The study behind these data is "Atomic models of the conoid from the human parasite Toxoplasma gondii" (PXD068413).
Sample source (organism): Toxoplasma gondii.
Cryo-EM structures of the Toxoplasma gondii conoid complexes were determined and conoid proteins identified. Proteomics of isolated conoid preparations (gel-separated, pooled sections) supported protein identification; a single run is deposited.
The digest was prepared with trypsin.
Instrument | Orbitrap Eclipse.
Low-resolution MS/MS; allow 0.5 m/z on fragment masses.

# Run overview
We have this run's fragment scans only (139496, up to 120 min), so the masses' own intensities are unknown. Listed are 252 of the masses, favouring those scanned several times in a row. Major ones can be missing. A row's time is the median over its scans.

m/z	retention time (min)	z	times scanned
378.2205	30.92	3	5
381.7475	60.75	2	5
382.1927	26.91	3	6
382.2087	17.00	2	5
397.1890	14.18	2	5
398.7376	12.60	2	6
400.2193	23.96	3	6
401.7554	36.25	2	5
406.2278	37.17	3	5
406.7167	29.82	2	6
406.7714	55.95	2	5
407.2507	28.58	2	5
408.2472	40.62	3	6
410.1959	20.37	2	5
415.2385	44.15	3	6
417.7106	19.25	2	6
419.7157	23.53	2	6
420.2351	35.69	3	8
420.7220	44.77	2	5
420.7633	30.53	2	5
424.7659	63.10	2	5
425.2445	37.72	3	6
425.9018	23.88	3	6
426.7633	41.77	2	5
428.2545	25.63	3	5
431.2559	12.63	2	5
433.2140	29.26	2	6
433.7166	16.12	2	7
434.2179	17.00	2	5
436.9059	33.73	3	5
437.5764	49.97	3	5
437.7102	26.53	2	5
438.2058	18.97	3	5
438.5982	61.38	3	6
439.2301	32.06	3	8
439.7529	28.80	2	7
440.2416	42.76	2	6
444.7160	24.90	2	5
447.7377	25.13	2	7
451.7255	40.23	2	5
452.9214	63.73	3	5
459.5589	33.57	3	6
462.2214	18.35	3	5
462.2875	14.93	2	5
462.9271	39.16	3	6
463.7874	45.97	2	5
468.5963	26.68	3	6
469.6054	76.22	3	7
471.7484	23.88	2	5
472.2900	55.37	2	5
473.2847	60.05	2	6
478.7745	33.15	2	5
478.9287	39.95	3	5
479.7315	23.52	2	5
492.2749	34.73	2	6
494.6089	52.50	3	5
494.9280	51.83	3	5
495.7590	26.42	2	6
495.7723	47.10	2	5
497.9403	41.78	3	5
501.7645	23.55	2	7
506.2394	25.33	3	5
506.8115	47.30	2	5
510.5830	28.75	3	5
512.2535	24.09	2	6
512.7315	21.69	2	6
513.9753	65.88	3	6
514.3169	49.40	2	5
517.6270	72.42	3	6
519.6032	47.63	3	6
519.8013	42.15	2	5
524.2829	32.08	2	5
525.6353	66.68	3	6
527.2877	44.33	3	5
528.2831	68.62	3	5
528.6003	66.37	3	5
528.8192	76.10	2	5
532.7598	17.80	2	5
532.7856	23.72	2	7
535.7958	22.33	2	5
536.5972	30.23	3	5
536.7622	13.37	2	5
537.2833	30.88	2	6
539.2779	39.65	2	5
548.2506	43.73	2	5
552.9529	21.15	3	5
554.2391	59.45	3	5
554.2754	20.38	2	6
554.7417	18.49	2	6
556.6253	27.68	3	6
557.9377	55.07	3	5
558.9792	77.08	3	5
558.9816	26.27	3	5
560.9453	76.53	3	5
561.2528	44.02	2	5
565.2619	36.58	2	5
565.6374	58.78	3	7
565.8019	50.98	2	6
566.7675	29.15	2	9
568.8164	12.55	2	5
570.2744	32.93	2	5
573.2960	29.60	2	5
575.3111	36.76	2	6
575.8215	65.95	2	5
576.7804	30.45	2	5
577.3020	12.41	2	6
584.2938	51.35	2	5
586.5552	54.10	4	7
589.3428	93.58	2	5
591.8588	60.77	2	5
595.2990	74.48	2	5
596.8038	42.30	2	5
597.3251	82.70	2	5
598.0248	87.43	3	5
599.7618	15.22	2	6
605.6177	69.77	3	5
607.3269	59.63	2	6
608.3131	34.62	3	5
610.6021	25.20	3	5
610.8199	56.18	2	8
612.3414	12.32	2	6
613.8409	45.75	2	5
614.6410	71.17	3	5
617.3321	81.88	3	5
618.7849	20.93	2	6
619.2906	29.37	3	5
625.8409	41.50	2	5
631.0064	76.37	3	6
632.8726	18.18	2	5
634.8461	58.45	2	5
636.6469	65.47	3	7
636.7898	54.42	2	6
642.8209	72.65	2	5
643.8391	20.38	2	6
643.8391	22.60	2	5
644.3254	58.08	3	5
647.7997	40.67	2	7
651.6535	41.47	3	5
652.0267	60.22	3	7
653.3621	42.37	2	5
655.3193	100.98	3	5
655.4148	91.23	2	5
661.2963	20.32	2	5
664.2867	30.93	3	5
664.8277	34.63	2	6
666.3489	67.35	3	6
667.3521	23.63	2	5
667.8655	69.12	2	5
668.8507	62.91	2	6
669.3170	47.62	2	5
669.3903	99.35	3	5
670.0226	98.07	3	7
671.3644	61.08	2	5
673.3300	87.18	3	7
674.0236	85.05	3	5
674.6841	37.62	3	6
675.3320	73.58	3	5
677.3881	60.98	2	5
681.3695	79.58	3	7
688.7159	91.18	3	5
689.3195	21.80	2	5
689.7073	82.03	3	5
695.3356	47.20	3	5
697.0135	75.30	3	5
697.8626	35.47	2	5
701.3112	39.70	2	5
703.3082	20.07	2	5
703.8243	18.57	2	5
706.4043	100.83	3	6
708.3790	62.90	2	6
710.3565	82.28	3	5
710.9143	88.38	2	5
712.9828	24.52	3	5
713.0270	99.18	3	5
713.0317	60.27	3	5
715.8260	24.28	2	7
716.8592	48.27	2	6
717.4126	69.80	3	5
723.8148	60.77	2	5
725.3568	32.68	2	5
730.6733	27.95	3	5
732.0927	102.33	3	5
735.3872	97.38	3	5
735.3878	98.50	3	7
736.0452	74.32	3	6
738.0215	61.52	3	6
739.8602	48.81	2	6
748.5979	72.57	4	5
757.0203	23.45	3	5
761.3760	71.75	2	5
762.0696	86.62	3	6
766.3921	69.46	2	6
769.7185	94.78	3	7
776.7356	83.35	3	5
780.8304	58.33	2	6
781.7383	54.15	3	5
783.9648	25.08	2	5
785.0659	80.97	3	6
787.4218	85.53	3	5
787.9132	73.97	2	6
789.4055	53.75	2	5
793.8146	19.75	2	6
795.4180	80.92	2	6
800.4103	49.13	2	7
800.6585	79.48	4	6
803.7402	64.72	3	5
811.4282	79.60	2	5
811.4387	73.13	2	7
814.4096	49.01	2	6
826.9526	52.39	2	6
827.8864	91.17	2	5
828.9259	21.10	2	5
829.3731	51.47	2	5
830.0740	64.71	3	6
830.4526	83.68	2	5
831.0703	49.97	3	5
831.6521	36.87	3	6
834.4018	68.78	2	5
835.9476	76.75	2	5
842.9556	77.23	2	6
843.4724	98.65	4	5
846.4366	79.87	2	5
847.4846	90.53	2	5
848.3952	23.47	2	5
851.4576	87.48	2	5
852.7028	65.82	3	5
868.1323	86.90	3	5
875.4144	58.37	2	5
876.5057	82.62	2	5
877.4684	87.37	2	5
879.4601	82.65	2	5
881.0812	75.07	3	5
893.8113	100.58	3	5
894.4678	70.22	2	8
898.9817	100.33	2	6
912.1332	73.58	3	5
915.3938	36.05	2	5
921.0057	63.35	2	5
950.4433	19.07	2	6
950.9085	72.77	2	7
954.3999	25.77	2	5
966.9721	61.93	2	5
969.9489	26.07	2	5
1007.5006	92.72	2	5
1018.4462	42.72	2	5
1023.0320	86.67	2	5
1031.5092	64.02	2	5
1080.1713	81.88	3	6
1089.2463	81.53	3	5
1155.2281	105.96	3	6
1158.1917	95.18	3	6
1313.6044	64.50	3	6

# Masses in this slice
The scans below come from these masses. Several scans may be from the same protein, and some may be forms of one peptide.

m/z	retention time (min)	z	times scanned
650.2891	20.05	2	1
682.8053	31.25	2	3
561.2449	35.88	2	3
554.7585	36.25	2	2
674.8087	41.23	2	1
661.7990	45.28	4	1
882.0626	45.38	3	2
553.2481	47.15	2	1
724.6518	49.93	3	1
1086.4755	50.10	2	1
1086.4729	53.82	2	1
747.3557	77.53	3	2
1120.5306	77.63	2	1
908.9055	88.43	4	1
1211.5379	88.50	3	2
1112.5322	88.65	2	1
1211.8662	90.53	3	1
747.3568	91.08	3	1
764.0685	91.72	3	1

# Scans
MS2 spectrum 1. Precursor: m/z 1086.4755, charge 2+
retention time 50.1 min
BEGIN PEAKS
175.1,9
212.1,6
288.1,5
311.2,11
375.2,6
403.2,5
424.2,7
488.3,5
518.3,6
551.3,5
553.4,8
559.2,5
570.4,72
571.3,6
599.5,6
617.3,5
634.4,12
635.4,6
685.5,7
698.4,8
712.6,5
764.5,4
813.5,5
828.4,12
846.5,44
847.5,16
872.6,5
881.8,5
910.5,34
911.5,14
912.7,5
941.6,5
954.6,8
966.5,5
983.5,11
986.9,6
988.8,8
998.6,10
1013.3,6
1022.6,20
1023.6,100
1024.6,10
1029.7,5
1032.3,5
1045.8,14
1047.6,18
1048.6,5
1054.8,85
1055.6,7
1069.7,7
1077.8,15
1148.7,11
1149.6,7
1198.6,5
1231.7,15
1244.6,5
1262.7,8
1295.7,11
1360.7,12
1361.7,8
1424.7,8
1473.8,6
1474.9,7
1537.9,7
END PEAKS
Fragment ions:
175.1	y1
551.3	y5
698.4	y6
813.5	y7
910.5	y8
1047.6	y9
1148.7	y10
1295.7	y11
1424.7	y12
1537.9	y13
635.4	b6
1024.6	b9
1262.7	b11
1474.9	b13
488.3	b5-H2O
617.3	b6-H2O
1244.6	b11-H2O
1077.8	prec-H2O^2
911.5	y8 13C
1048.6	y9 13C
1149.6	y10 13C
Leading candidate: LSM[+15.9949]GTELEFTHPDM[+15.9949]SSAMR [very likely, 85%] / LSM[+15.9949]GTELEFTHPDMSSAM[+15.9949]R [long shot, 10%]
The doubt is over which residue is modified.

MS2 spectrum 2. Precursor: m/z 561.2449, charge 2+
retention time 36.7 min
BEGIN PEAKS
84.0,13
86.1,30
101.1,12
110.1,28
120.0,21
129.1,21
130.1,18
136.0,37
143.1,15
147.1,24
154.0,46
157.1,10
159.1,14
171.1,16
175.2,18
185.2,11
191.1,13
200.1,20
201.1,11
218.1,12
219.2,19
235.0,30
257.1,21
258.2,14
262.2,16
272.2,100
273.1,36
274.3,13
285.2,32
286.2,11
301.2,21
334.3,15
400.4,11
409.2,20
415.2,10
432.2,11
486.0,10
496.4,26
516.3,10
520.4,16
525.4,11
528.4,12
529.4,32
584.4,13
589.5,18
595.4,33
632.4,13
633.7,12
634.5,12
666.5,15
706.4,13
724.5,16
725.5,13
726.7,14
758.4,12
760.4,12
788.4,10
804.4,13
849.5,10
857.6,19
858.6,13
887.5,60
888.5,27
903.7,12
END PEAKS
Fragment ions:
147.1	y1
262.2	y2
409.2	y3
496.4	y4
595.4	y5
724.5	y6
887.5	y7
235.0	b2
129.1	y1-H2O
120.0	F immonium
136.0	Y immonium
888.5	y7 13C
Leading candidate: SM[+15.9949]YEVSFDK [near certain, 99%]

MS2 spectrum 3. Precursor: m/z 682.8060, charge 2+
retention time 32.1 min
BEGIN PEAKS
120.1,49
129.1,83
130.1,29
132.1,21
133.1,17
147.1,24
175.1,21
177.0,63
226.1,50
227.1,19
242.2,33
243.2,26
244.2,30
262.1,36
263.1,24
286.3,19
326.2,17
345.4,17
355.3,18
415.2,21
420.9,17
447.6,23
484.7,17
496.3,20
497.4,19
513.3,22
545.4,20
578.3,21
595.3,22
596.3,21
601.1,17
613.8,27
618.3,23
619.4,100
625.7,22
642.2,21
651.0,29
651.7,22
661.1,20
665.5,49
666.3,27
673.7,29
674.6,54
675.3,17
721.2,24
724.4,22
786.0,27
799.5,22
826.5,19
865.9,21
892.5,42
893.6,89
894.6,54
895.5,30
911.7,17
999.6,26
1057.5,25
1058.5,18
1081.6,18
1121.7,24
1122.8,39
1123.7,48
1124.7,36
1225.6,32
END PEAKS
Against scan 2, this peptide measures about 243.12 Da heavier. The peaks in common include that scan's y1, y2, y4, y5 and y6.
Fragment ions:
147.1	y1
262.1	y2
496.3	y4
595.3	y5
724.4	y6
1121.7	y9
244.2	b2
129.1	y1-H2O
578.3	y5-NH3
226.1	b2-H2O
673.7	prec-H2O^2
674.6	prec-NH3^2
120.1	F immonium
Leading candidate: DKSM[+15.9949]YEVSFDK [near certain, 99%]

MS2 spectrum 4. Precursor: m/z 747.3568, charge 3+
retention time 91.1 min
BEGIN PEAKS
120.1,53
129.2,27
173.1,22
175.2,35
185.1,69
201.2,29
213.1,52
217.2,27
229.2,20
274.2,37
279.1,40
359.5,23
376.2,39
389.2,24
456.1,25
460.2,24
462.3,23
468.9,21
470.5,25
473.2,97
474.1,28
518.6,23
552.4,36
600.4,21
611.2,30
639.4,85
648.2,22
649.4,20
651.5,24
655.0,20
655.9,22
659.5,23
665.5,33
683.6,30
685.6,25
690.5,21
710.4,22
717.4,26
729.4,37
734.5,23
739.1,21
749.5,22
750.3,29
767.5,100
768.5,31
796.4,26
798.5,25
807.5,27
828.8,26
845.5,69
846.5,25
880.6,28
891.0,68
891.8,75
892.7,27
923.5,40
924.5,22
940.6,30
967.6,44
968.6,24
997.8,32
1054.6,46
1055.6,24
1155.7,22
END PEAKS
Fragment ions:
175.2	y1
274.2	y2
389.2	y3
552.4	y4
639.4	y5
767.5	y6
880.6	y7
967.6	y8
1054.6	y9
1155.7	y10
940.6	y17^2
213.1	b2
749.5	y6-H2O
185.1	a2
120.1	F immonium
768.5	y6 13C
968.6	y8 13C
1055.6	y9 13C
Leading candidate: LVFNGFSM[+15.9949]ATTSSLQSYDVR selected as M+1 [very likely, 90%]

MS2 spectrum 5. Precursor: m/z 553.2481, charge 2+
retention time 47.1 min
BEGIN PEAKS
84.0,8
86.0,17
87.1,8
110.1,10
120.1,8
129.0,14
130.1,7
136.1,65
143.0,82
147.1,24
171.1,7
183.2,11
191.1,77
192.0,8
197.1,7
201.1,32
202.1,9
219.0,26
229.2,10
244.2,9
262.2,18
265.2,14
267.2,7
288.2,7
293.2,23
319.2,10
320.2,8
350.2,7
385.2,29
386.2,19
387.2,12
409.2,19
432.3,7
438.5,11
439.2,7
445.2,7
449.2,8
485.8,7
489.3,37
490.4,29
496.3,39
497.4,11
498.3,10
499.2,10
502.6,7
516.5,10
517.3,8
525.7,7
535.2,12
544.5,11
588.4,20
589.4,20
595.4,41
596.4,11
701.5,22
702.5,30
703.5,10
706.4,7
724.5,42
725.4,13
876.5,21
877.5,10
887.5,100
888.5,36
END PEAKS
Relative to scan 2, this peptide measures about 15.99 Da lighter. The peaks in common include scan 2's y1, y2, y3, y4, y5, y6 and y7. Moved by the same mass: scan 2's b2 to 219.0.
Fragment ions:
147.1	y1
262.2	y2
409.2	y3
496.3	y4
595.4	y5
724.5	y6
887.5	y7
219.0	b2
244.2	y2-H2O
706.4	y6-H2O
201.1	b2-H2O
191.1	a2
544.5	prec-H2O^2
120.1	F immonium
136.1	Y immonium
497.4	y4 13C
596.4	y5 13C
725.4	y6 13C
888.5	y7 13C
Leading candidate: SMYEVSFDK [near certain, 99%]

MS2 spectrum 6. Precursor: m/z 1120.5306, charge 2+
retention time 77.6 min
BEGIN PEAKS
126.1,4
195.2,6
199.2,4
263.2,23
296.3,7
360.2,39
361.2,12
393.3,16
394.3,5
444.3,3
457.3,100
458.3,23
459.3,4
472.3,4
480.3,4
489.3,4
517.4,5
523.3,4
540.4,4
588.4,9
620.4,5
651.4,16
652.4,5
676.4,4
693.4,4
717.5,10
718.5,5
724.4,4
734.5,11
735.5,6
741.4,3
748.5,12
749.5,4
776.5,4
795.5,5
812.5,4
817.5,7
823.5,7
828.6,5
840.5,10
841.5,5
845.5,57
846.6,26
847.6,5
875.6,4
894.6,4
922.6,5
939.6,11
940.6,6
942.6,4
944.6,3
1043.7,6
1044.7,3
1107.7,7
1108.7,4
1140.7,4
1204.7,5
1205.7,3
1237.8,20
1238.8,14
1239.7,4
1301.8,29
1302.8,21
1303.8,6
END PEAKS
Fragment ions:
263.2	y2
360.2	y3
457.3	y4
1107.7	y10
1204.7	y11
1301.8	y12
480.3	b4
741.4	b6
840.5	b7
939.6	b8
724.4	b6-NH3
823.5	b7-NH3
922.6	b8-NH3
812.5	a7
361.2	y3 13C
458.3	y4 13C
841.5	b7 13C
940.6	b8 13C
1108.7	y10 13C
1205.7	y11 13C
1302.8	y12 13C
Leading candidate: FGFQM[+15.9949]NVVPPPPQAEQPPPM[+15.9949] [very likely, 90%]

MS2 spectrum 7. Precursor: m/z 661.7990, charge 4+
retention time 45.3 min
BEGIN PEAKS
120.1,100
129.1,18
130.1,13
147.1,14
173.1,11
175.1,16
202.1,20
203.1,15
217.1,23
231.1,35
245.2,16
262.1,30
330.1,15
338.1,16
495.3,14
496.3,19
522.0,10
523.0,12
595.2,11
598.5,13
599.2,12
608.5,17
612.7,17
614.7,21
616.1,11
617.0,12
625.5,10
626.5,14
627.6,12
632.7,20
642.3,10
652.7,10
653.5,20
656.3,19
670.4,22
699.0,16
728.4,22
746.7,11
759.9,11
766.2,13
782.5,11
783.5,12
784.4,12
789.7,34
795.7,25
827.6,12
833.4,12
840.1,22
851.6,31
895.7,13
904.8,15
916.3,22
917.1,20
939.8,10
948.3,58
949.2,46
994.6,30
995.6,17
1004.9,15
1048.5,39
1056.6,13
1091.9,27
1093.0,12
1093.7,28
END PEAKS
Against scan 3, the neutral mass is about 1279.57 Da heavier. Shared peaks include that scan's y1, y4 and y5.
Fragment ions:
147.1	y1
496.3	y4
595.2	y5
625.5	y10^2
782.5	y13^2
840.1	y14^2
904.8	y15^2
1004.9	y17^2
1091.9	y19^2
766.2	y20^3
129.1	y1-H2O
262.1	y2 or b2
948.3	y16^2 or b9-H2O
120.1	F immonium
Leading candidate: FNSNSSISEDAKDKSM[+15.9949]YEVSFDK [near certain, 99%]

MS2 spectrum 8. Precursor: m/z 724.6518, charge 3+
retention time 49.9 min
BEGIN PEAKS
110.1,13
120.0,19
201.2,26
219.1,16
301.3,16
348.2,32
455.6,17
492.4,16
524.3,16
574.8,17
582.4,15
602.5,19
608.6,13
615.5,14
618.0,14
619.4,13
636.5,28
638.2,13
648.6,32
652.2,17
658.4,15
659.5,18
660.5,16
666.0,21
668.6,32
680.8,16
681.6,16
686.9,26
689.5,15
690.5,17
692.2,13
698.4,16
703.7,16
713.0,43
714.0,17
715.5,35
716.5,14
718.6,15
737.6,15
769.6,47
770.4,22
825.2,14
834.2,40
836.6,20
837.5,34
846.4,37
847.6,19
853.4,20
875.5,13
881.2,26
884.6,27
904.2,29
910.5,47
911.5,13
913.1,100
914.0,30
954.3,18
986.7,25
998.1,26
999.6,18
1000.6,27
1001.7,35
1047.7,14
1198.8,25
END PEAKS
Same neutral mass as scan 1, in a different charge state and at about the same time. Recurring here: that scan's y6, y8 and y9.
Fragment ions:
698.4	y6
910.5	y8
1047.7	y9
524.3	y9^2
574.8	y10^2
648.6	y11^2
713.0	y12^2
769.6	y13^2
834.2	y14^2
884.6	y15^2
913.1	y16^2
986.7	y17^2
201.2	b2
348.2	b3
680.8	b12^2
999.6	b18^2
110.1	H immonium
120.0	F immonium
911.5	y8 13C
Leading candidate: LSM[+15.9949]GTELEFTHPDM[+15.9949]SSAMR [toss-up, 60%] / LSM[+15.9949]GTELEFTHPDMSSAM[+15.9949]R [long shot, 35%]
The doubt is over which residue is modified.

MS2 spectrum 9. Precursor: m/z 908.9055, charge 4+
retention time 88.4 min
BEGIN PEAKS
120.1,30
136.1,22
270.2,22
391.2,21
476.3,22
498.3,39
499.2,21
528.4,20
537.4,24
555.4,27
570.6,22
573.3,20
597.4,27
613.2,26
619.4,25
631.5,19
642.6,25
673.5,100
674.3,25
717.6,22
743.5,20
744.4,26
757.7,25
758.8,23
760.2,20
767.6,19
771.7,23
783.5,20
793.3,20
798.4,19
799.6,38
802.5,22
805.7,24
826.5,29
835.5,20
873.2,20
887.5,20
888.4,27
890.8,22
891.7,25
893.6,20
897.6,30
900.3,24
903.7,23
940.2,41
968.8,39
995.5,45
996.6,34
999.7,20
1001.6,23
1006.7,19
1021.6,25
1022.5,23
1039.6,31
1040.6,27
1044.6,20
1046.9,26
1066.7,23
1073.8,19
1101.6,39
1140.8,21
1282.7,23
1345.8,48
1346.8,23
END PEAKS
Fragment ions:
498.3	y4
597.4	y5
826.5	y7
897.6	y8
1044.6	y9
1101.6	y10
1345.8	y12
673.5	y12^2
891.7	y16^2
940.2	y17^2
968.8	y18^2
1046.9	y20^2
1039.6	b9
1021.6	b9-H2O
120.1	F immonium
136.1	Y immonium
1346.8	y12 13C
Leading candidate: YGFNENNTVTC[+57.0215]QIGVGPDFSSPM[+15.9949]GFANDVYSTK [very likely, 90%]

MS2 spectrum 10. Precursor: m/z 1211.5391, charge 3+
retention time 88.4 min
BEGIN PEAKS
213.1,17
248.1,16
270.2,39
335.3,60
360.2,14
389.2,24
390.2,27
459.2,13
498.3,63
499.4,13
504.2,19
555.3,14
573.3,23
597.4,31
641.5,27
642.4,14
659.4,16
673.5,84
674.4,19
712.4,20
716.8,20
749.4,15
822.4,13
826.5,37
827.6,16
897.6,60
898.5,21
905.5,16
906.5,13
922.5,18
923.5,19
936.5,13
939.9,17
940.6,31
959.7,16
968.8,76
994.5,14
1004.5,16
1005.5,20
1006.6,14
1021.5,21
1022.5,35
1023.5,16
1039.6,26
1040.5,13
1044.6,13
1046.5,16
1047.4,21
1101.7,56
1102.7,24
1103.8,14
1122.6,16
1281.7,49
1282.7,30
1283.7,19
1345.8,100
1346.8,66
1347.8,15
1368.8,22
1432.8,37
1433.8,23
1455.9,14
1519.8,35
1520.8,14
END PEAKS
Same neutral mass as scan 9, in a different charge state and at about the same time. Shared peaks include that scan's y7, y8, y9, y10, y12, y12^2, y18^2 and y20^2.
Fragment ions:
248.1	y2
335.3	y3
498.3	y4
597.4	y5
712.4	y6
826.5	y7
897.6	y8
1044.6	y9
1101.7	y10
1345.8	y12
673.5	y12^2
1432.8	y13
1519.8	y14
968.8	y18^2
1046.5	y20^2
1039.6	b9
1368.8	b25^2
959.7	y18-H2O^2
822.4	b7-NH3
922.5	b8-H2O
923.5	b8-NH3
1021.5	b9-H2O
1022.5	b9-NH3
1122.6	b10-H2O
499.4	y4 13C
827.6	y7 13C
898.5	y8 13C
1023.5	b9-NH3 13C
1040.5	b9 13C
1102.7	y10 13C
1346.8	y12 13C
1433.8	y13 13C
1520.8	y14 13C
Leading candidate: YGFNENNTVTC[+57.0215]QIGVGPDFSSPM[+15.9949]GFANDVYSTK [near certain, 99%]

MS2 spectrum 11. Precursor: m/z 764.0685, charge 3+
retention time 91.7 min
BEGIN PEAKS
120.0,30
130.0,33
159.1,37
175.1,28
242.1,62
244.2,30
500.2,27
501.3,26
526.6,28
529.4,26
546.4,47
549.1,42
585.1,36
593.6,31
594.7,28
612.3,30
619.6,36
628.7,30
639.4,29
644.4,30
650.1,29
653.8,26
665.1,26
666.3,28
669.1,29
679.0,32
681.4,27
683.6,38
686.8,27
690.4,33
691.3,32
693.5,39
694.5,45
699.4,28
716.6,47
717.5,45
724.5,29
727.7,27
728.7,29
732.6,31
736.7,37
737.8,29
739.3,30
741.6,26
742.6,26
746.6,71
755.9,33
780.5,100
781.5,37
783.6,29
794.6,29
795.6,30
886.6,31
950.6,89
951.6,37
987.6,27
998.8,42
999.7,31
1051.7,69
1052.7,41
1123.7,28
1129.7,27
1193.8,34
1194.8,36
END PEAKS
Fragment ions:
175.1	y1
546.4	y6
693.5	y7
780.5	y8
950.6	y10
1051.7	y11
526.6	y11^2
1193.8	y13
242.1	b2
998.8	b9
585.1	b11^2
699.4	b14^2
755.9	b15^2
529.4	y6-NH3
794.6	b8-H2O
795.6	b8-NH3
159.1	W immonium
781.5	y8 13C
951.6	y10 13C
999.7	b9 13C
1052.7	y11 13C
Leading candidate: LQLGGELTWVAATGISM[+15.9949]GSVGAR [very likely, 90%]

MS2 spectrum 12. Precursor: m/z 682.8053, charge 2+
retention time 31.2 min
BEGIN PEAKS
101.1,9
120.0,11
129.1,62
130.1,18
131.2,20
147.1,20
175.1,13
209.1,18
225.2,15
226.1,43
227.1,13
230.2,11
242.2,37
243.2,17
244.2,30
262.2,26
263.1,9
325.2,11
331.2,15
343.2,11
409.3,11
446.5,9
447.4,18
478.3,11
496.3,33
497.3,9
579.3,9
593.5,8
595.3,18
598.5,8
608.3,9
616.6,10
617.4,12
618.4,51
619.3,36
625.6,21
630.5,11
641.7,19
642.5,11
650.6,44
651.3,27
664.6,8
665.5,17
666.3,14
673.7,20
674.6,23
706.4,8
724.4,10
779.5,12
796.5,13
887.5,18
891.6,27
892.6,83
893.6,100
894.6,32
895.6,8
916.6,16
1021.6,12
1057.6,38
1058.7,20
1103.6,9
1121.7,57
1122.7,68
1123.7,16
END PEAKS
The same precursor as scan 3. Recurring here: scan 3's b2, y1, y2, y4, y5, y6 and y9.
Fragment ions:
147.1	y1
262.2	y2
409.3	y3
496.3	y4
595.3	y5
724.4	y6
887.5	y7
1121.7	y9
625.6	y10^2
244.2	b2
331.2	b3
478.3	b4
1103.6	b9
129.1	y1-H2O
706.4	y6-H2O
226.1	b2-H2O
120.0	F immonium
497.3	y4 13C
Leading candidate: DKSM[+15.9949]YEVSFDK [near certain, 99%]

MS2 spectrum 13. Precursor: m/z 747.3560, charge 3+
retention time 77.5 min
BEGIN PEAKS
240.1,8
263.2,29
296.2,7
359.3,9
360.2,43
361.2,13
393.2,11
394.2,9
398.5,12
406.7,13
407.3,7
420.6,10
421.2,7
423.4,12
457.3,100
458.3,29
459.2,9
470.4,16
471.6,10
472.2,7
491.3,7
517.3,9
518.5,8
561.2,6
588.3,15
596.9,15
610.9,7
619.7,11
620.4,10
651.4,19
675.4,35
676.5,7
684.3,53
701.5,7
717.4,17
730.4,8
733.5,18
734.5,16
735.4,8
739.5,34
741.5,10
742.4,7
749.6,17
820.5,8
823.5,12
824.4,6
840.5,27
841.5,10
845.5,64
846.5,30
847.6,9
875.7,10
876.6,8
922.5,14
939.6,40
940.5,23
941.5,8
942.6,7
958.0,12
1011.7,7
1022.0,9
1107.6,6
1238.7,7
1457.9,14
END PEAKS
Same neutral mass as scan 6, in a different charge state and at about the same time. Shared peaks include that scan's b7, b8, y2, y3, y4 and y10.
Fragment ions:
263.2	y2
360.2	y3
457.3	y4
1107.6	y10
840.5	b7
939.6	b8
470.4	b8^2
823.5	b7-NH3
922.5	b8-NH3
361.2	y3 13C
458.3	y4 13C
824.4	b7-NH3 13C
841.5	b7 13C
940.5	b8 13C
Leading candidate: FGFQM[+15.9949]NVVPPPPQAEQPPPM[+15.9949] [very likely, 90%]

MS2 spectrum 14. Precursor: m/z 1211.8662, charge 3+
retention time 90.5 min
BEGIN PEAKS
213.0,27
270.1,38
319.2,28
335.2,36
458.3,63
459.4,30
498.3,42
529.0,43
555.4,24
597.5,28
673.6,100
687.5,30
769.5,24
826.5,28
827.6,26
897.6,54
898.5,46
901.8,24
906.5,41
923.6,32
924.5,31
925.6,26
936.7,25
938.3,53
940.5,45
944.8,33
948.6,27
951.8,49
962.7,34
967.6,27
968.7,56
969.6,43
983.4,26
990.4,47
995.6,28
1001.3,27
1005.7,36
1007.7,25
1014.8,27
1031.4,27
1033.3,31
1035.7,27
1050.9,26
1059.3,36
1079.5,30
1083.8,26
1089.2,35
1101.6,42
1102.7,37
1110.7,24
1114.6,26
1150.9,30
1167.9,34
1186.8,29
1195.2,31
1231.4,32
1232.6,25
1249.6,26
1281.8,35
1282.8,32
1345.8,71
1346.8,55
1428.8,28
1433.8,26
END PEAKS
Fragment ions:
335.2	y3
498.3	y4
597.5	y5
898.5	y8
1249.6	y11
1433.8	y13
1167.9	y22^2
1428.8	b12
940.5	b8 or y17^2
Leading candidate: YGFNENNTVTC[+57.0215]QIGVGPDFSSPM[+15.9949]GFAN[+0.9840]DVYSTK [toss-up, 50%] / YGFNEN[+0.9840]NTVTC[+57.0215]QIGVGPDFSSPM[+15.9949]GFANDVYSTK [long shot, 5%] / YGFN[+0.9840]ENNTVTC[+57.0215]QIGVGPDFSSPM[+15.9949]GFANDVYSTK [long shot, 5%] / YGFNENNTVTC[+57.0215]Q[+0.9840]IGVGPDFSSPM[+15.9949]GFANDVYSTK [long shot, 5%]
The doubt is over which residue is modified.

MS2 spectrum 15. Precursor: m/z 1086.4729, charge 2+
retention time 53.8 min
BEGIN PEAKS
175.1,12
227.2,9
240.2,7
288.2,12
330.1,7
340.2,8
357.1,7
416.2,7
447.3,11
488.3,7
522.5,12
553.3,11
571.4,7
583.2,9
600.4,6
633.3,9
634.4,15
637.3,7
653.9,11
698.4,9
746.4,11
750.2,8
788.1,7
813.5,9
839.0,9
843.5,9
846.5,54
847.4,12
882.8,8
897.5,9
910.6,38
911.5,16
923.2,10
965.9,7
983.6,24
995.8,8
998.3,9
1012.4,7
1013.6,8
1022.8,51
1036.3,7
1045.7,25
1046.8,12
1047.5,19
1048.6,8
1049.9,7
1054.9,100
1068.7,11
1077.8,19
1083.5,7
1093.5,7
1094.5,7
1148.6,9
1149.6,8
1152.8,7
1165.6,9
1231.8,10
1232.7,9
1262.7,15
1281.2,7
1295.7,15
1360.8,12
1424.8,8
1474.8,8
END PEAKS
The same precursor as scan 1, but 4 min later. Shared peaks include that scan's b13, y6, y7, y8, y9, y10, y11 and y12.
Fragment ions:
698.4	y6
813.5	y7
910.6	y8
1047.5	y9
1148.6	y10
1295.7	y11
1424.8	y12
1262.7	b11
1474.8	b13
288.2	y2-H2O
447.3	y4-NH3
488.3	b5-H2O
1077.8	prec-H2O^2
911.5	y8 13C
1048.6	y9 13C
1149.6	y10 13C
Leading candidate: LSM[+15.9949]GTELEFTHPDM[+15.9949]SSAMR [toss-up, 60%] / LSM[+15.9949]GTELEFTHPDMSSAM[+15.9949]R [long shot, 30%]
The doubt is over which residue is modified.

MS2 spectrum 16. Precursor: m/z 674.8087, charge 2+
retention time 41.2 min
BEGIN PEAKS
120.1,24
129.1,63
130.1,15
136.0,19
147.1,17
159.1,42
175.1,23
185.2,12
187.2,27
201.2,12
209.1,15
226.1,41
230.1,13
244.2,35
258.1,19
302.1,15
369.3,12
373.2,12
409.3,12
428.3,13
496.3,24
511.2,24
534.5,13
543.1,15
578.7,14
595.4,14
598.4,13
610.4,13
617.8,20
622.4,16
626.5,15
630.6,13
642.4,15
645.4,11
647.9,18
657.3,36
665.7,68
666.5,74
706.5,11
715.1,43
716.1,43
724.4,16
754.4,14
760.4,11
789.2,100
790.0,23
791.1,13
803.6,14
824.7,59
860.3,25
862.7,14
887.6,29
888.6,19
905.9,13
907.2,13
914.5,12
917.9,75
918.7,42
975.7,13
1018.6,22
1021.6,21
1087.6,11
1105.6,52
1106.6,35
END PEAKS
Against scan 12, the neutral mass is about 15.99 Da lighter. The peaks in common include that scan's b2, y1, y3, y4, y5, y6 and y7. Moved by the same mass: that scan's b9 to 1087.6, y9 to 1105.6.
Fragment ions:
147.1	y1
409.3	y3
496.3	y4
595.4	y5
724.4	y6
887.6	y7
1018.6	y8
1105.6	y9
244.2	b2
754.4	b6
1087.6	b9
129.1	y1-H2O
226.1	b2-H2O
665.7	prec-H2O^2
120.1	F immonium
888.6	y7 13C
1106.6	y9 13C
Leading candidate: DKSMYEVSFDK [near certain, 99%]

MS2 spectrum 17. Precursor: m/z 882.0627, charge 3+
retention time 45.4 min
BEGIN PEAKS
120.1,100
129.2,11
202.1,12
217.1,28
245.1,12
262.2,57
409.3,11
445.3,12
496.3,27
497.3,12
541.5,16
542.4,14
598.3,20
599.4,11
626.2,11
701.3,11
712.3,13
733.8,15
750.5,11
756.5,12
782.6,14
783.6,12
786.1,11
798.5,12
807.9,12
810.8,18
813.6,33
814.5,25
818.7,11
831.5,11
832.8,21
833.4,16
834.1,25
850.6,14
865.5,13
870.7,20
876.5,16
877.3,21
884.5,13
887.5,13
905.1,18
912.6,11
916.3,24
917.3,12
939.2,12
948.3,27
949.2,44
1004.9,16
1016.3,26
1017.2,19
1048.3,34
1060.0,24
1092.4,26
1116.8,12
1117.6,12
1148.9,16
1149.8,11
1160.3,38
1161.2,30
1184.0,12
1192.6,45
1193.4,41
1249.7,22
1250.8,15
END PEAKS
Same neutral mass as scan 7, at another charge and at about the same time. The peaks in common include that scan's y4, y13^2 and y17^2.
Fragment ions:
409.3	y3
496.3	y4
887.5	y7
782.6	y13^2
1004.9	y17^2
1048.3	y18^2
1148.9	y20^2
750.5	b7
129.2	y1-H2O
445.3	b4-H2O
245.1	b2-NH3 or y2-NH3
262.2	y2 or b2
833.4	y22^3 or b22^3
1249.7	y10 or b22^2
876.5	prec-H2O^3
120.1	F immonium
497.3	y4 13C
Leading candidate: FNSNSSISEDAKDKSM[+15.9949]YEVSFDK [very likely, 90%]

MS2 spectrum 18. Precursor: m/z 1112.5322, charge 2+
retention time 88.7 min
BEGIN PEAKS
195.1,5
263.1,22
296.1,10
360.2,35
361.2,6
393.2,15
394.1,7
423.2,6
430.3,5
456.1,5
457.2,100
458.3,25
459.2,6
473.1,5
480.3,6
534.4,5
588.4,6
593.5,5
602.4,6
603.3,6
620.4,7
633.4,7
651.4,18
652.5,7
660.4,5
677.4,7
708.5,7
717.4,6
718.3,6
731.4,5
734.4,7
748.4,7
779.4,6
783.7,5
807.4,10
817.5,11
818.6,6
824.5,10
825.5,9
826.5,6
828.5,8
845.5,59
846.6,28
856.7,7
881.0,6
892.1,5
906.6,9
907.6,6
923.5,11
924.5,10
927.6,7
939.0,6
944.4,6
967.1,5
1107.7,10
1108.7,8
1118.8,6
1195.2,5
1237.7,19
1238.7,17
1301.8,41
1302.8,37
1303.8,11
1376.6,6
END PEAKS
Against scan 13, the neutral mass is about 16.00 Da lighter. Recurring here: scan 13's y2, y3, y4 and y10. Moved by the same mass: scan 13's b7 to 824.5, b8 to 923.5.
Fragment ions:
263.1	y2
360.2	y3
457.2	y4
1107.7	y10
1301.8	y12
480.3	b4
824.5	b7
923.5	b8
593.5	b5-H2O
708.5	b6-NH3
807.4	b7-NH3
906.6	b8-NH3
361.2	y3 13C
458.3	y4 13C
907.6	b8-NH3 13C
1108.7	y10 13C
1302.8	y12 13C
Leading candidate: FGFQMNVVPPPPQAEQPPPM[+15.9949] [very likely, 90%]

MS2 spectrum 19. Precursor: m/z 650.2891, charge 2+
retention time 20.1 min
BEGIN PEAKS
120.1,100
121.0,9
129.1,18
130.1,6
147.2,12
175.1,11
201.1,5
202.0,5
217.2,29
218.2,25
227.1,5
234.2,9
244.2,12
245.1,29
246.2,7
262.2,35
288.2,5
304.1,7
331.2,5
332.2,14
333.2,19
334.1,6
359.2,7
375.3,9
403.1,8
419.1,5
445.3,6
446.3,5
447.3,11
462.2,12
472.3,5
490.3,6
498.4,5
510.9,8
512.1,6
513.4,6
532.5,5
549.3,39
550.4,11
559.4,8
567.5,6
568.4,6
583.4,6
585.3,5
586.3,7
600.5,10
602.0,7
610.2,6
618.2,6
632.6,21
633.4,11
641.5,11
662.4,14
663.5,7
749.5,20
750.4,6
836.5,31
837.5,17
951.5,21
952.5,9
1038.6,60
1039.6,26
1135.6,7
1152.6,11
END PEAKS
Fragment ions:
147.2	y1
218.2	y2
333.2	y3
462.2	y4
549.3	y5
662.4	y6
749.5	y7
375.3	y7^2
836.5	y8
951.5	y9
1038.6	y10
1152.6	y11
262.2	b2
129.1	y1-H2O
201.1	y2-NH3
445.3	y4-NH3
244.2	b2-H2O
245.1	b2-NH3
331.2	b3-H2O
332.2	b3-NH3
447.3	b4-NH3
234.2	a2
641.5	prec-H2O^2
550.4	y5 13C
663.5	y6 13C
750.4	y7 13C
837.5	y8 13C
952.5	y9 13C
1039.6	y10 13C
Leading candidate: FNSN[+0.9840]SSISEDAK [very likely, 95%]

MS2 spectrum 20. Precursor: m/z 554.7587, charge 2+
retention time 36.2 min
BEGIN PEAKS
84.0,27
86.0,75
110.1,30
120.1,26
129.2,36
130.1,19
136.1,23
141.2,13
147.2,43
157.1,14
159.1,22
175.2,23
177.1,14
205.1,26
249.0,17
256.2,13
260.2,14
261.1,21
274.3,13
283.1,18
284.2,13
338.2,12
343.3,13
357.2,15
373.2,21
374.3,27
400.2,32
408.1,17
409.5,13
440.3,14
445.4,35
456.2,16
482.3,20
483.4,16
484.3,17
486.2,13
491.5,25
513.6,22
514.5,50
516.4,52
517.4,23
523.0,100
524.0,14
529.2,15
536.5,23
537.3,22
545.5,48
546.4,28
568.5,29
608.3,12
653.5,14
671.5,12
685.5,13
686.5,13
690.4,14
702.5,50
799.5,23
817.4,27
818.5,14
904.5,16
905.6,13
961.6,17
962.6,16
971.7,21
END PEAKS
Fragment ions:
147.2	y1
260.2	y2
374.3	y3
445.4	y4
516.4	y5
702.5	y6
817.4	y7
409.5	y7^2
904.5	y8
961.6	y9
205.1	b2
129.2	y1-H2O
685.5	y6-NH3
120.1	a1
177.1	a2
545.5	prec-H2O^2
86.0	L/I immonium
159.1	W immonium
517.4	y5 13C
818.5	y7 13C
Leading candidate: M[+15.9949]GSDWAANLK [near certain, 99%]

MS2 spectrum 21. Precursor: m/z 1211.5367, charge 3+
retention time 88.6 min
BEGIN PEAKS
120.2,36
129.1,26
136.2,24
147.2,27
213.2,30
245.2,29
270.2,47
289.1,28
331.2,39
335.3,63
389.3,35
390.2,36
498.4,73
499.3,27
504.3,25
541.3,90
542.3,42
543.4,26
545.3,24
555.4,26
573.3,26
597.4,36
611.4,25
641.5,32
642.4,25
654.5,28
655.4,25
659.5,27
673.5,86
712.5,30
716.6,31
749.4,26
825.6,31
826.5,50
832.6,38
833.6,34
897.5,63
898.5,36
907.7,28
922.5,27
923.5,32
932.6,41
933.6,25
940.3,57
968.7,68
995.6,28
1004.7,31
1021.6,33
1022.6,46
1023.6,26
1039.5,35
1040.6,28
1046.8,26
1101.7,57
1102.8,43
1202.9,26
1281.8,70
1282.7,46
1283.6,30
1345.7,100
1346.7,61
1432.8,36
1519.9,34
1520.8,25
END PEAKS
Same neutral mass as scan 9, at another charge and at about the same time. The peaks in common include scan 9's y5, y7, y8, y10, y12, y12^2, y18^2 and y20^2.
Fragment ions:
147.2	y1
335.3	y3
498.4	y4
597.4	y5
712.5	y6
826.5	y7
897.5	y8
1101.7	y10
1345.7	y12
673.5	y12^2
1432.8	y13
1519.9	y14
968.7	y18^2
1046.8	y20^2
611.4	b5
1039.5	b9
129.1	y1-H2O
922.5	b8-H2O
1021.6	b9-H2O
940.3	y17^2 or b8
120.2	F immonium
136.2	Y immonium
499.3	y4 13C
898.5	y8 13C
1040.6	b9 13C
1102.8	y10 13C
1346.7	y12 13C
1520.8	y14 13C
Leading candidate: YGFNENNTVTC[+57.0215]QIGVGPDFSSPM[+15.9949]GFANDVYSTK [near certain, 99%]

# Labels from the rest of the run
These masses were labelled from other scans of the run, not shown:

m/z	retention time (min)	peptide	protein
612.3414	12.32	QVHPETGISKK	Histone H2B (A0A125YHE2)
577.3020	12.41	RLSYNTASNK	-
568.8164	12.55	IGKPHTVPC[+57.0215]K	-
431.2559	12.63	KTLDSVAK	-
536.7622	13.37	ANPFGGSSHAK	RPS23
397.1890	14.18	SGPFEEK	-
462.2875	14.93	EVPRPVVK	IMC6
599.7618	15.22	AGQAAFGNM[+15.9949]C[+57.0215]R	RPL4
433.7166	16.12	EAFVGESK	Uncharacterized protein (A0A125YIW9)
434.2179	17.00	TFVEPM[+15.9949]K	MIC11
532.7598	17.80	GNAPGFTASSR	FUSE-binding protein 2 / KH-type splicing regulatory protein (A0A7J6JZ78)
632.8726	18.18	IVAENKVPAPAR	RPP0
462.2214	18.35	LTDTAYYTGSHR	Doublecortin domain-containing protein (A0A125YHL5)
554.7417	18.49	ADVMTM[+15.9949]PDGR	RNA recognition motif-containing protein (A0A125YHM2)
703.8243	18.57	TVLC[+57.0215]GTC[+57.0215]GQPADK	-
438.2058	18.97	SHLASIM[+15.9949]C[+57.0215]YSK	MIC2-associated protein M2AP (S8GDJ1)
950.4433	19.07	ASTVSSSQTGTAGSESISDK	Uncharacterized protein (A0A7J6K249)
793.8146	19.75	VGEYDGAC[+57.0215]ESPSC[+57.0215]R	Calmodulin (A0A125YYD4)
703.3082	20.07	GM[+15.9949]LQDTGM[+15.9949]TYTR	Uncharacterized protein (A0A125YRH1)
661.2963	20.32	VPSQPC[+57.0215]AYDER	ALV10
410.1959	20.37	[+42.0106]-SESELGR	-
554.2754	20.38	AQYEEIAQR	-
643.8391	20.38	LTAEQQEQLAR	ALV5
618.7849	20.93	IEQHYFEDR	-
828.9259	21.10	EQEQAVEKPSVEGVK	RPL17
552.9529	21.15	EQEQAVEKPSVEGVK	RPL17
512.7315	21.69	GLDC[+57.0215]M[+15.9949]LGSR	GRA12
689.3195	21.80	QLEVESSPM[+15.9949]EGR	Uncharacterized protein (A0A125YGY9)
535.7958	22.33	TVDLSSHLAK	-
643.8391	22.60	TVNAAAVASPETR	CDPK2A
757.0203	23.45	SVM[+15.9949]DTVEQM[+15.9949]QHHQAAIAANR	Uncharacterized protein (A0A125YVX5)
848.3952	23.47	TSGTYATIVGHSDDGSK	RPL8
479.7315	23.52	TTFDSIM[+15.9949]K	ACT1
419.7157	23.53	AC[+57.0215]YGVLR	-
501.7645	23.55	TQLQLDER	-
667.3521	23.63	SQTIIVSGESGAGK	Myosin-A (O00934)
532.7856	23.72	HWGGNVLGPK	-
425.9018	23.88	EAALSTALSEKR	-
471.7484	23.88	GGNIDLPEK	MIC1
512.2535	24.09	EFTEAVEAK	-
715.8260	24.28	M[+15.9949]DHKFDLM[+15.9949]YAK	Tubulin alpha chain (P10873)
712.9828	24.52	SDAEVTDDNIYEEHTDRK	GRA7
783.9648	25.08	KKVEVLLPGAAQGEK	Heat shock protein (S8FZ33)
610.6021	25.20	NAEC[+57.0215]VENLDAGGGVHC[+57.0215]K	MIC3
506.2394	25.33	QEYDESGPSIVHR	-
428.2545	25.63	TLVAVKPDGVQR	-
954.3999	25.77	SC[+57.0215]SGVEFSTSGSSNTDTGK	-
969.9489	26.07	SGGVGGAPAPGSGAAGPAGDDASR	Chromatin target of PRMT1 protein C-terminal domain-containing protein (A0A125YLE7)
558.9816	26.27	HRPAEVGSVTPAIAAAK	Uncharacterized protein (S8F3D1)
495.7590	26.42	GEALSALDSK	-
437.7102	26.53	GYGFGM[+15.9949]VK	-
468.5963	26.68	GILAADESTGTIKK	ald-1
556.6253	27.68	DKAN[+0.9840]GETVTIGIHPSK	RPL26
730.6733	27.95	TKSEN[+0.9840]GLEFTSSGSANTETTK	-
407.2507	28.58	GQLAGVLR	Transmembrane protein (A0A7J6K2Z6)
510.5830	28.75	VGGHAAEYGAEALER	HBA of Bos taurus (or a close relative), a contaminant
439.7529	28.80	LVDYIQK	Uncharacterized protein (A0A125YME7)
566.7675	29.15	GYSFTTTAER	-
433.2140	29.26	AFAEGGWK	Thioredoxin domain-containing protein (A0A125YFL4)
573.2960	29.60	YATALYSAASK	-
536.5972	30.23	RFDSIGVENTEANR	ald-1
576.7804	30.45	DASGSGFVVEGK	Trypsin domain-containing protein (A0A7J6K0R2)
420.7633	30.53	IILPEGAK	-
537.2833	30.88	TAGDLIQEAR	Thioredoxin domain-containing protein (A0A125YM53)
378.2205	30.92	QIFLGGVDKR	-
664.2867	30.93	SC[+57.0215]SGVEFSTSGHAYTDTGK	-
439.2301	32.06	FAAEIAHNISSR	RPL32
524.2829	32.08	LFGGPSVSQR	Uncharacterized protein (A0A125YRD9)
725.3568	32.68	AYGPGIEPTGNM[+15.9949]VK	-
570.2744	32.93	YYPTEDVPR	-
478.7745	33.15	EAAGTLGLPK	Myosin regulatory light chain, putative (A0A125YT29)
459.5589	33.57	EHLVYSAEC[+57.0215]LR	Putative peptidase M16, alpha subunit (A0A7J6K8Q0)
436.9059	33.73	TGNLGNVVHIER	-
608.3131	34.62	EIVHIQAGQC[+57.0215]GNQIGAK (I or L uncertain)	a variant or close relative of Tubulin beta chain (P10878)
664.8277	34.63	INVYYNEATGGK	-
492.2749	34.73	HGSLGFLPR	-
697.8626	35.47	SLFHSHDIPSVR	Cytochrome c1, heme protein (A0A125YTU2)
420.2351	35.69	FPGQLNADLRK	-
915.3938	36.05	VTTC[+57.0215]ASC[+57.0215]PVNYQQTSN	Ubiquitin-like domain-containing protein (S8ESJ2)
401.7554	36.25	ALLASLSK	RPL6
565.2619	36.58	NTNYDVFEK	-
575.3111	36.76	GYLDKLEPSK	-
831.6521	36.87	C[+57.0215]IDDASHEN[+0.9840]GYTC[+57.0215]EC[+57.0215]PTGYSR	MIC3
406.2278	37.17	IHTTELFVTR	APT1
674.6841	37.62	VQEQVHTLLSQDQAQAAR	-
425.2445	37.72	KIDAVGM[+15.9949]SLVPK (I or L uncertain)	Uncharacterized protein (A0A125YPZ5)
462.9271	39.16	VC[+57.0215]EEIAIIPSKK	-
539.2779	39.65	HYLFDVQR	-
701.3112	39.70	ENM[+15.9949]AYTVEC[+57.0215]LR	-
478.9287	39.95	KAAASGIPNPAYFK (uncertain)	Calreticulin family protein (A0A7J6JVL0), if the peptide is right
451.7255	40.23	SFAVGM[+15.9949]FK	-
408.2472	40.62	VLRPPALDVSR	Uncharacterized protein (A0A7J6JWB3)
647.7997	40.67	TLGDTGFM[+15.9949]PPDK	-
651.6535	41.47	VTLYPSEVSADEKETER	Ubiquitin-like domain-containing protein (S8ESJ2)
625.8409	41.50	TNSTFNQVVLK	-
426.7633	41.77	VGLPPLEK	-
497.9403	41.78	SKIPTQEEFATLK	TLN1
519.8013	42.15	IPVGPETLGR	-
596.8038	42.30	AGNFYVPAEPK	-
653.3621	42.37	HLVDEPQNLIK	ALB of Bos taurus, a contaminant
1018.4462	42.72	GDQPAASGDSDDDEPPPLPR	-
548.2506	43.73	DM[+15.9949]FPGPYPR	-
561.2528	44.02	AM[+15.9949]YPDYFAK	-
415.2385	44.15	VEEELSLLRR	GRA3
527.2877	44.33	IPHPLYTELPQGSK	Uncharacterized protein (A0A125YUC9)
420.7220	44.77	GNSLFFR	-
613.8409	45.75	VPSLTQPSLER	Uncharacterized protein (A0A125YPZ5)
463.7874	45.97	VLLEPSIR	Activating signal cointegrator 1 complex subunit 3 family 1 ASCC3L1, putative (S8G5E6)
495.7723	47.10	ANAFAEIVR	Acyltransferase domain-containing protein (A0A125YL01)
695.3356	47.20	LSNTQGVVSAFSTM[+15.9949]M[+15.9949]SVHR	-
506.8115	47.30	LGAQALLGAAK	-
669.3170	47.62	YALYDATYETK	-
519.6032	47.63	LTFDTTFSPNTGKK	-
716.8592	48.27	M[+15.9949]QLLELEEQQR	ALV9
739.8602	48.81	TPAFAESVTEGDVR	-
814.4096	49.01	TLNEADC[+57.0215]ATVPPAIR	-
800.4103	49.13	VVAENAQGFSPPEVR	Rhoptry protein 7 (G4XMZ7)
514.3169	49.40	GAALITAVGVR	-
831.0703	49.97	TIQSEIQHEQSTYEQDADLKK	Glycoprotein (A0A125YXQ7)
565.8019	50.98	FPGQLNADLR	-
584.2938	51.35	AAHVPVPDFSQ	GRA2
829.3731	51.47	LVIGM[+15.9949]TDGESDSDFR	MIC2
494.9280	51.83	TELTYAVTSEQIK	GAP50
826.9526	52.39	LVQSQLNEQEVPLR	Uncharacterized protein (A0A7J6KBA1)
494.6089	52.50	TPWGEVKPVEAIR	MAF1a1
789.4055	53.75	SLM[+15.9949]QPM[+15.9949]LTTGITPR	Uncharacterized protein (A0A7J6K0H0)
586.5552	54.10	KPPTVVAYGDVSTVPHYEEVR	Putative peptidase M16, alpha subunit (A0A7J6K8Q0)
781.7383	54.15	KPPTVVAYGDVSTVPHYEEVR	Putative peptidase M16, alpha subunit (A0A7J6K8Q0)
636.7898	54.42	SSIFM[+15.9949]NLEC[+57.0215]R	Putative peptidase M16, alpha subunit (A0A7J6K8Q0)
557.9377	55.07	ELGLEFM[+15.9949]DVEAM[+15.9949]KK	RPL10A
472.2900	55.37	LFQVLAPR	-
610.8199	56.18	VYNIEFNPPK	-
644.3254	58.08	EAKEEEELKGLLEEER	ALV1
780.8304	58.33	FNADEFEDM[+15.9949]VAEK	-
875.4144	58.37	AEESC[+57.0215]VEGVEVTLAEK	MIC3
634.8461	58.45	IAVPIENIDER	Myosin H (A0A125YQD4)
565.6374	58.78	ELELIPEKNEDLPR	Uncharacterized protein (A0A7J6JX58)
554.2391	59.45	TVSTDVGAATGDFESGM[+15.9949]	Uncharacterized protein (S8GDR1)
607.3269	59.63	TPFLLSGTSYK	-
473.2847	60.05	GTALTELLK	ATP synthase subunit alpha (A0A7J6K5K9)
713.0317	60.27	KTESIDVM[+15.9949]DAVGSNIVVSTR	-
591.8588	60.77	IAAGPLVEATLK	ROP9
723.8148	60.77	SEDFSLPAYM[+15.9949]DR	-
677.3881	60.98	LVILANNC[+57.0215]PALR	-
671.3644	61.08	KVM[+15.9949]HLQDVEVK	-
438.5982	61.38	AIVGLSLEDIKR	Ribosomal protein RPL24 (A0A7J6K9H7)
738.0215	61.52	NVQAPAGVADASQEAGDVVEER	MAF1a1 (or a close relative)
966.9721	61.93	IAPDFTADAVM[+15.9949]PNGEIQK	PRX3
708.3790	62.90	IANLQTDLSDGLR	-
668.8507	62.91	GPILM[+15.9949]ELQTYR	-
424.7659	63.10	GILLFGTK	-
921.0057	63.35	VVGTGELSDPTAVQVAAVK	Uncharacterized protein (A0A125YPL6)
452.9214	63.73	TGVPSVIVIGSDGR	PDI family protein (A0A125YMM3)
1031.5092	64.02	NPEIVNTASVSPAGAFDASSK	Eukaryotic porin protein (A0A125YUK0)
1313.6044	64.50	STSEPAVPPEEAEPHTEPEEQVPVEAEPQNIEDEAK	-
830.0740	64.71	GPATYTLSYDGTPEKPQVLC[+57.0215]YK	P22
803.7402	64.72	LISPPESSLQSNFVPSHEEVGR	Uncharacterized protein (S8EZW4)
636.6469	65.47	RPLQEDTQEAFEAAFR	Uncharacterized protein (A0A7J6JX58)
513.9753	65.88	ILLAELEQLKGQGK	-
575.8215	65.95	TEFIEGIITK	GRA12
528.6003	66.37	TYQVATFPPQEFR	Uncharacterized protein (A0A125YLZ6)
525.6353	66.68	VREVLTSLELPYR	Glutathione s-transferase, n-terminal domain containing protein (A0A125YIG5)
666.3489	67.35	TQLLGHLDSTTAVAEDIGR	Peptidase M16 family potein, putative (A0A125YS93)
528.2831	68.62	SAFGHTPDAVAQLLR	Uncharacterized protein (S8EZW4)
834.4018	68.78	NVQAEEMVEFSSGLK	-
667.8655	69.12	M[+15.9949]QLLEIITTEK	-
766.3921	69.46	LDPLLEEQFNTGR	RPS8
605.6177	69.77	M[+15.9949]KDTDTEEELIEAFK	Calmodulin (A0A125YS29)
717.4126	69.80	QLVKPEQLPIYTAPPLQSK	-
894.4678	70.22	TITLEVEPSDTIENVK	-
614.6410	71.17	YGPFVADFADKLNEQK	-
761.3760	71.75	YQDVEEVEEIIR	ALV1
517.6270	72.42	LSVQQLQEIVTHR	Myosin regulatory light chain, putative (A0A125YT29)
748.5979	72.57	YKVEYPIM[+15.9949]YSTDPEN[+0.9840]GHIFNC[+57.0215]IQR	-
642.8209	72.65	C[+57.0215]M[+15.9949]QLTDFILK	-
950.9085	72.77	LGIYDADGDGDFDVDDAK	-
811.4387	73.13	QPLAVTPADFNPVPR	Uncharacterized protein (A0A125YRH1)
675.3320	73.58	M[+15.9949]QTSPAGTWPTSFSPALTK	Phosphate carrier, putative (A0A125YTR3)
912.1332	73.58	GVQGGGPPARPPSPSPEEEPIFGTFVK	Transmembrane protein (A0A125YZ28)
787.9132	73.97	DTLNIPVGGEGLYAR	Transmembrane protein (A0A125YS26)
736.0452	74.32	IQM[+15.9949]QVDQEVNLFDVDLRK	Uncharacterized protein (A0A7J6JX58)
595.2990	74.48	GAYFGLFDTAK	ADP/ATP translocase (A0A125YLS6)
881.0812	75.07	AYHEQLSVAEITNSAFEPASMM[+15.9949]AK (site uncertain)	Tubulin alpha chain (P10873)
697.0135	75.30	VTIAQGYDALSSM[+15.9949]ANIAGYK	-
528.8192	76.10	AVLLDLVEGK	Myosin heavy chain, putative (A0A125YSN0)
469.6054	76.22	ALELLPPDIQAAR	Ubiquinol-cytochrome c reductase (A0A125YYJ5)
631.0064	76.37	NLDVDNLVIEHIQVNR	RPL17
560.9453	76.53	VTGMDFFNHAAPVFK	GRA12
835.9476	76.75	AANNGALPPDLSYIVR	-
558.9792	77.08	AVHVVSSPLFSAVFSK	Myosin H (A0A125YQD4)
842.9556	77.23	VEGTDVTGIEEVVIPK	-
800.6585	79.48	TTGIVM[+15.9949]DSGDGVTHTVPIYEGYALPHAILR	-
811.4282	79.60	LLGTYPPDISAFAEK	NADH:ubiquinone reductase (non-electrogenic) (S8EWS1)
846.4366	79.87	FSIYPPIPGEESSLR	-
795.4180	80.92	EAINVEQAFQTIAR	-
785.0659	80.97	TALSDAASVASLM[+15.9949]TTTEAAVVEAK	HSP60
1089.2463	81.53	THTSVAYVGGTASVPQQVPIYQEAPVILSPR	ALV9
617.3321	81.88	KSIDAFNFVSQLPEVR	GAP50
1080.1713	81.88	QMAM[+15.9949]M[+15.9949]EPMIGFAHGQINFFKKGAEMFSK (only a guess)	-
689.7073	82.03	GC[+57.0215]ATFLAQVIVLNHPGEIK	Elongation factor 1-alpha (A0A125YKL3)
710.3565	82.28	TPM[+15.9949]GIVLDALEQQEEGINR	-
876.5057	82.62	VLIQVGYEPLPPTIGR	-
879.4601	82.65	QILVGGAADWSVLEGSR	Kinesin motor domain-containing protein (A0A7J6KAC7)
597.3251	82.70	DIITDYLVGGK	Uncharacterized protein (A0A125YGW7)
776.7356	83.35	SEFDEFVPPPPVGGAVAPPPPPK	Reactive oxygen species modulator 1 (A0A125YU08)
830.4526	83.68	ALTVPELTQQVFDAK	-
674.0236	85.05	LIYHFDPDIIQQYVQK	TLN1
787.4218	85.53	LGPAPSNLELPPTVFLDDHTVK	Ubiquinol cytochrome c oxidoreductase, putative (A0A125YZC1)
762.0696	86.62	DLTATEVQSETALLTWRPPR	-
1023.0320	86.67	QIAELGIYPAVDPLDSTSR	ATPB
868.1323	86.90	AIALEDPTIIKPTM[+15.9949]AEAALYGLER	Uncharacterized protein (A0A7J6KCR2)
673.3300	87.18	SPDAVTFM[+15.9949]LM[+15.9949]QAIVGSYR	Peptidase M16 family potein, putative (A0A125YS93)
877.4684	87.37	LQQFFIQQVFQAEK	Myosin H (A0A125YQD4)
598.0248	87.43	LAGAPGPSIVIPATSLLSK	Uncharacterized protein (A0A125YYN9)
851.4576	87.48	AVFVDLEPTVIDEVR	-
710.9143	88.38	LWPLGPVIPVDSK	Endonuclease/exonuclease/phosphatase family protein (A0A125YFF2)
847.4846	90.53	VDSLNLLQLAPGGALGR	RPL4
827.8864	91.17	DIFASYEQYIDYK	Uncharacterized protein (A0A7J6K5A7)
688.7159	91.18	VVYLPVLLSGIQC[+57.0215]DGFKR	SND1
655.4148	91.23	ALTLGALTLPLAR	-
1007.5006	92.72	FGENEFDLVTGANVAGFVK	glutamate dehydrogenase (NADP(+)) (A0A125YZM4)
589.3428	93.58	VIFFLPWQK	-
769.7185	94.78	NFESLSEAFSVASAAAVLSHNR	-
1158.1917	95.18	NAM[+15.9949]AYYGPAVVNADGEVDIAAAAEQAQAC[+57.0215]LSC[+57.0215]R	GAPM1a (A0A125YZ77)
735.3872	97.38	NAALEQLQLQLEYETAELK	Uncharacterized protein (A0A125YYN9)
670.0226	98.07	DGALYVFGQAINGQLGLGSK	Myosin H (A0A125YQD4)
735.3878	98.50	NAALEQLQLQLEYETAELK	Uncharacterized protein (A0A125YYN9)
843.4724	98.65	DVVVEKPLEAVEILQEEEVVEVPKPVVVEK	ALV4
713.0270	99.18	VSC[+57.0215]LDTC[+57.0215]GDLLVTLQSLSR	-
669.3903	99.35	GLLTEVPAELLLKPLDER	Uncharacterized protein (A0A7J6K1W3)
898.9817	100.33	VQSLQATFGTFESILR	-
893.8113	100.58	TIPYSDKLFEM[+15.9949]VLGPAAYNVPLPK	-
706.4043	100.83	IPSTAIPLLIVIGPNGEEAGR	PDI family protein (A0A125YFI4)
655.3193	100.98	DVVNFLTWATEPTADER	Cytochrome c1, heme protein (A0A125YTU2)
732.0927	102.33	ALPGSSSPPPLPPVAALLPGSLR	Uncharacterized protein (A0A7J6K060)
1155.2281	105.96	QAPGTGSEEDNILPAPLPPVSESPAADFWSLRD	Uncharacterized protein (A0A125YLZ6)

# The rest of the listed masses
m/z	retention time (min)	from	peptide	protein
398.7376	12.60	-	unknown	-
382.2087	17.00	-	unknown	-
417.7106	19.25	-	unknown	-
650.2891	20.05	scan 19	FNSN[+0.9840]SSISEDAK	Eukaryotic porin, putative (A0A125YIH2)
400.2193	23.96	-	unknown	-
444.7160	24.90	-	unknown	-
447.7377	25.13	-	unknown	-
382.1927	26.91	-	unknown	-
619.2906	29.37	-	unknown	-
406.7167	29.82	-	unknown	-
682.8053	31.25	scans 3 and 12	DKSM[+15.9949]YEVSFDK	Eukaryotic porin, putative (A0A125YIH2)
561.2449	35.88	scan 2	SM[+15.9949]YEVSFDK	Eukaryotic porin, putative (A0A125YIH2)
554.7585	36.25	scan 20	M[+15.9949]GSDWAANLK	Eukaryotic porin, putative (A0A125YIH2)
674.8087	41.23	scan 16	DKSMYEVSFDK	Eukaryotic porin, putative (A0A125YIH2)
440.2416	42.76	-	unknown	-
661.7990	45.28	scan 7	FNSNSSISEDAKDKSM[+15.9949]YEVSFDK	Eukaryotic porin, putative (A0A125YIH2)
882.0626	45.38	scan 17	FNSNSSISEDAKDKSM[+15.9949]YEVSFDK	Eukaryotic porin, putative (A0A125YIH2)
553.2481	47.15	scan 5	SMYEVSFDK	Eukaryotic porin, putative (A0A125YIH2)
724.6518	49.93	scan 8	LSM[+15.9949]GTELEFTHPDM[+15.9949]SSAMR (site uncertain)	Eukaryotic porin, putative (A0A125YIH2)
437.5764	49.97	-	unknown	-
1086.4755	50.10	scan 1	LSM[+15.9949]GTELEFTHPDM[+15.9949]SSAMR (site uncertain)	Eukaryotic porin, putative (A0A125YIH2)
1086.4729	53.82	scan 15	LSM[+15.9949]GTELEFTHPDM[+15.9949]SSAMR (site uncertain)	Eukaryotic porin, putative (A0A125YIH2)
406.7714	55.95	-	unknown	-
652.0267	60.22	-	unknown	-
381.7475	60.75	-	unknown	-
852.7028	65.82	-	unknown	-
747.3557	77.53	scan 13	FGFQM[+15.9949]NVVPPPPQAEQPPPM[+15.9949]	Eukaryotic porin, putative (A0A125YIH2)
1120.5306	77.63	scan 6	FGFQM[+15.9949]NVVPPPPQAEQPPPM[+15.9949]	Eukaryotic porin, putative (A0A125YIH2)
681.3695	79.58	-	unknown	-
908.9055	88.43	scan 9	YGFNENNTVTC[+57.0215]QIGVGPDFSSPM[+15.9949]GFANDVYSTK	Eukaryotic porin, putative (A0A125YIH2)
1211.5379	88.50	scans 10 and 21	YGFNENNTVTC[+57.0215]QIGVGPDFSSPM[+15.9949]GFANDVYSTK	Eukaryotic porin, putative (A0A125YIH2)
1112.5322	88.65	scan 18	FGFQMNVVPPPPQAEQPPPM[+15.9949]	Eukaryotic porin, putative (A0A125YIH2)
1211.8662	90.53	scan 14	YGFNENNTVTC[+57.0215]QIGVGPDFSSPM[+15.9949]GFAN[+0.9840]DVYSTK (only a guess)	Eukaryotic porin, putative (A0A125YIH2), if the peptide is right
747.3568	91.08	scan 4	LVFNGFSM[+15.9949]ATTSSLQSYDVR selected as M+1	Ubiquitin-like domain-containing protein (S8ESJ2)
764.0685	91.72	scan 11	LQLGGELTWVAATGISM[+15.9949]GSVGAR	Eukaryotic porin, putative (A0A125YIH2)

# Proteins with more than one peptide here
- Scans 1, 2, 3, 5, 6, 7, 8, 9, 10, 11, 12, 13, 15, 16, 17, 18, 19, 20 and 21: 9 peptides of Eukaryotic porin, putative (TGME49_218280, A0A125YIH2). These scans cover residues 263-295, 316-371, 382-400 and 447-466 of its 466 residues. Scan 14 may belong here too.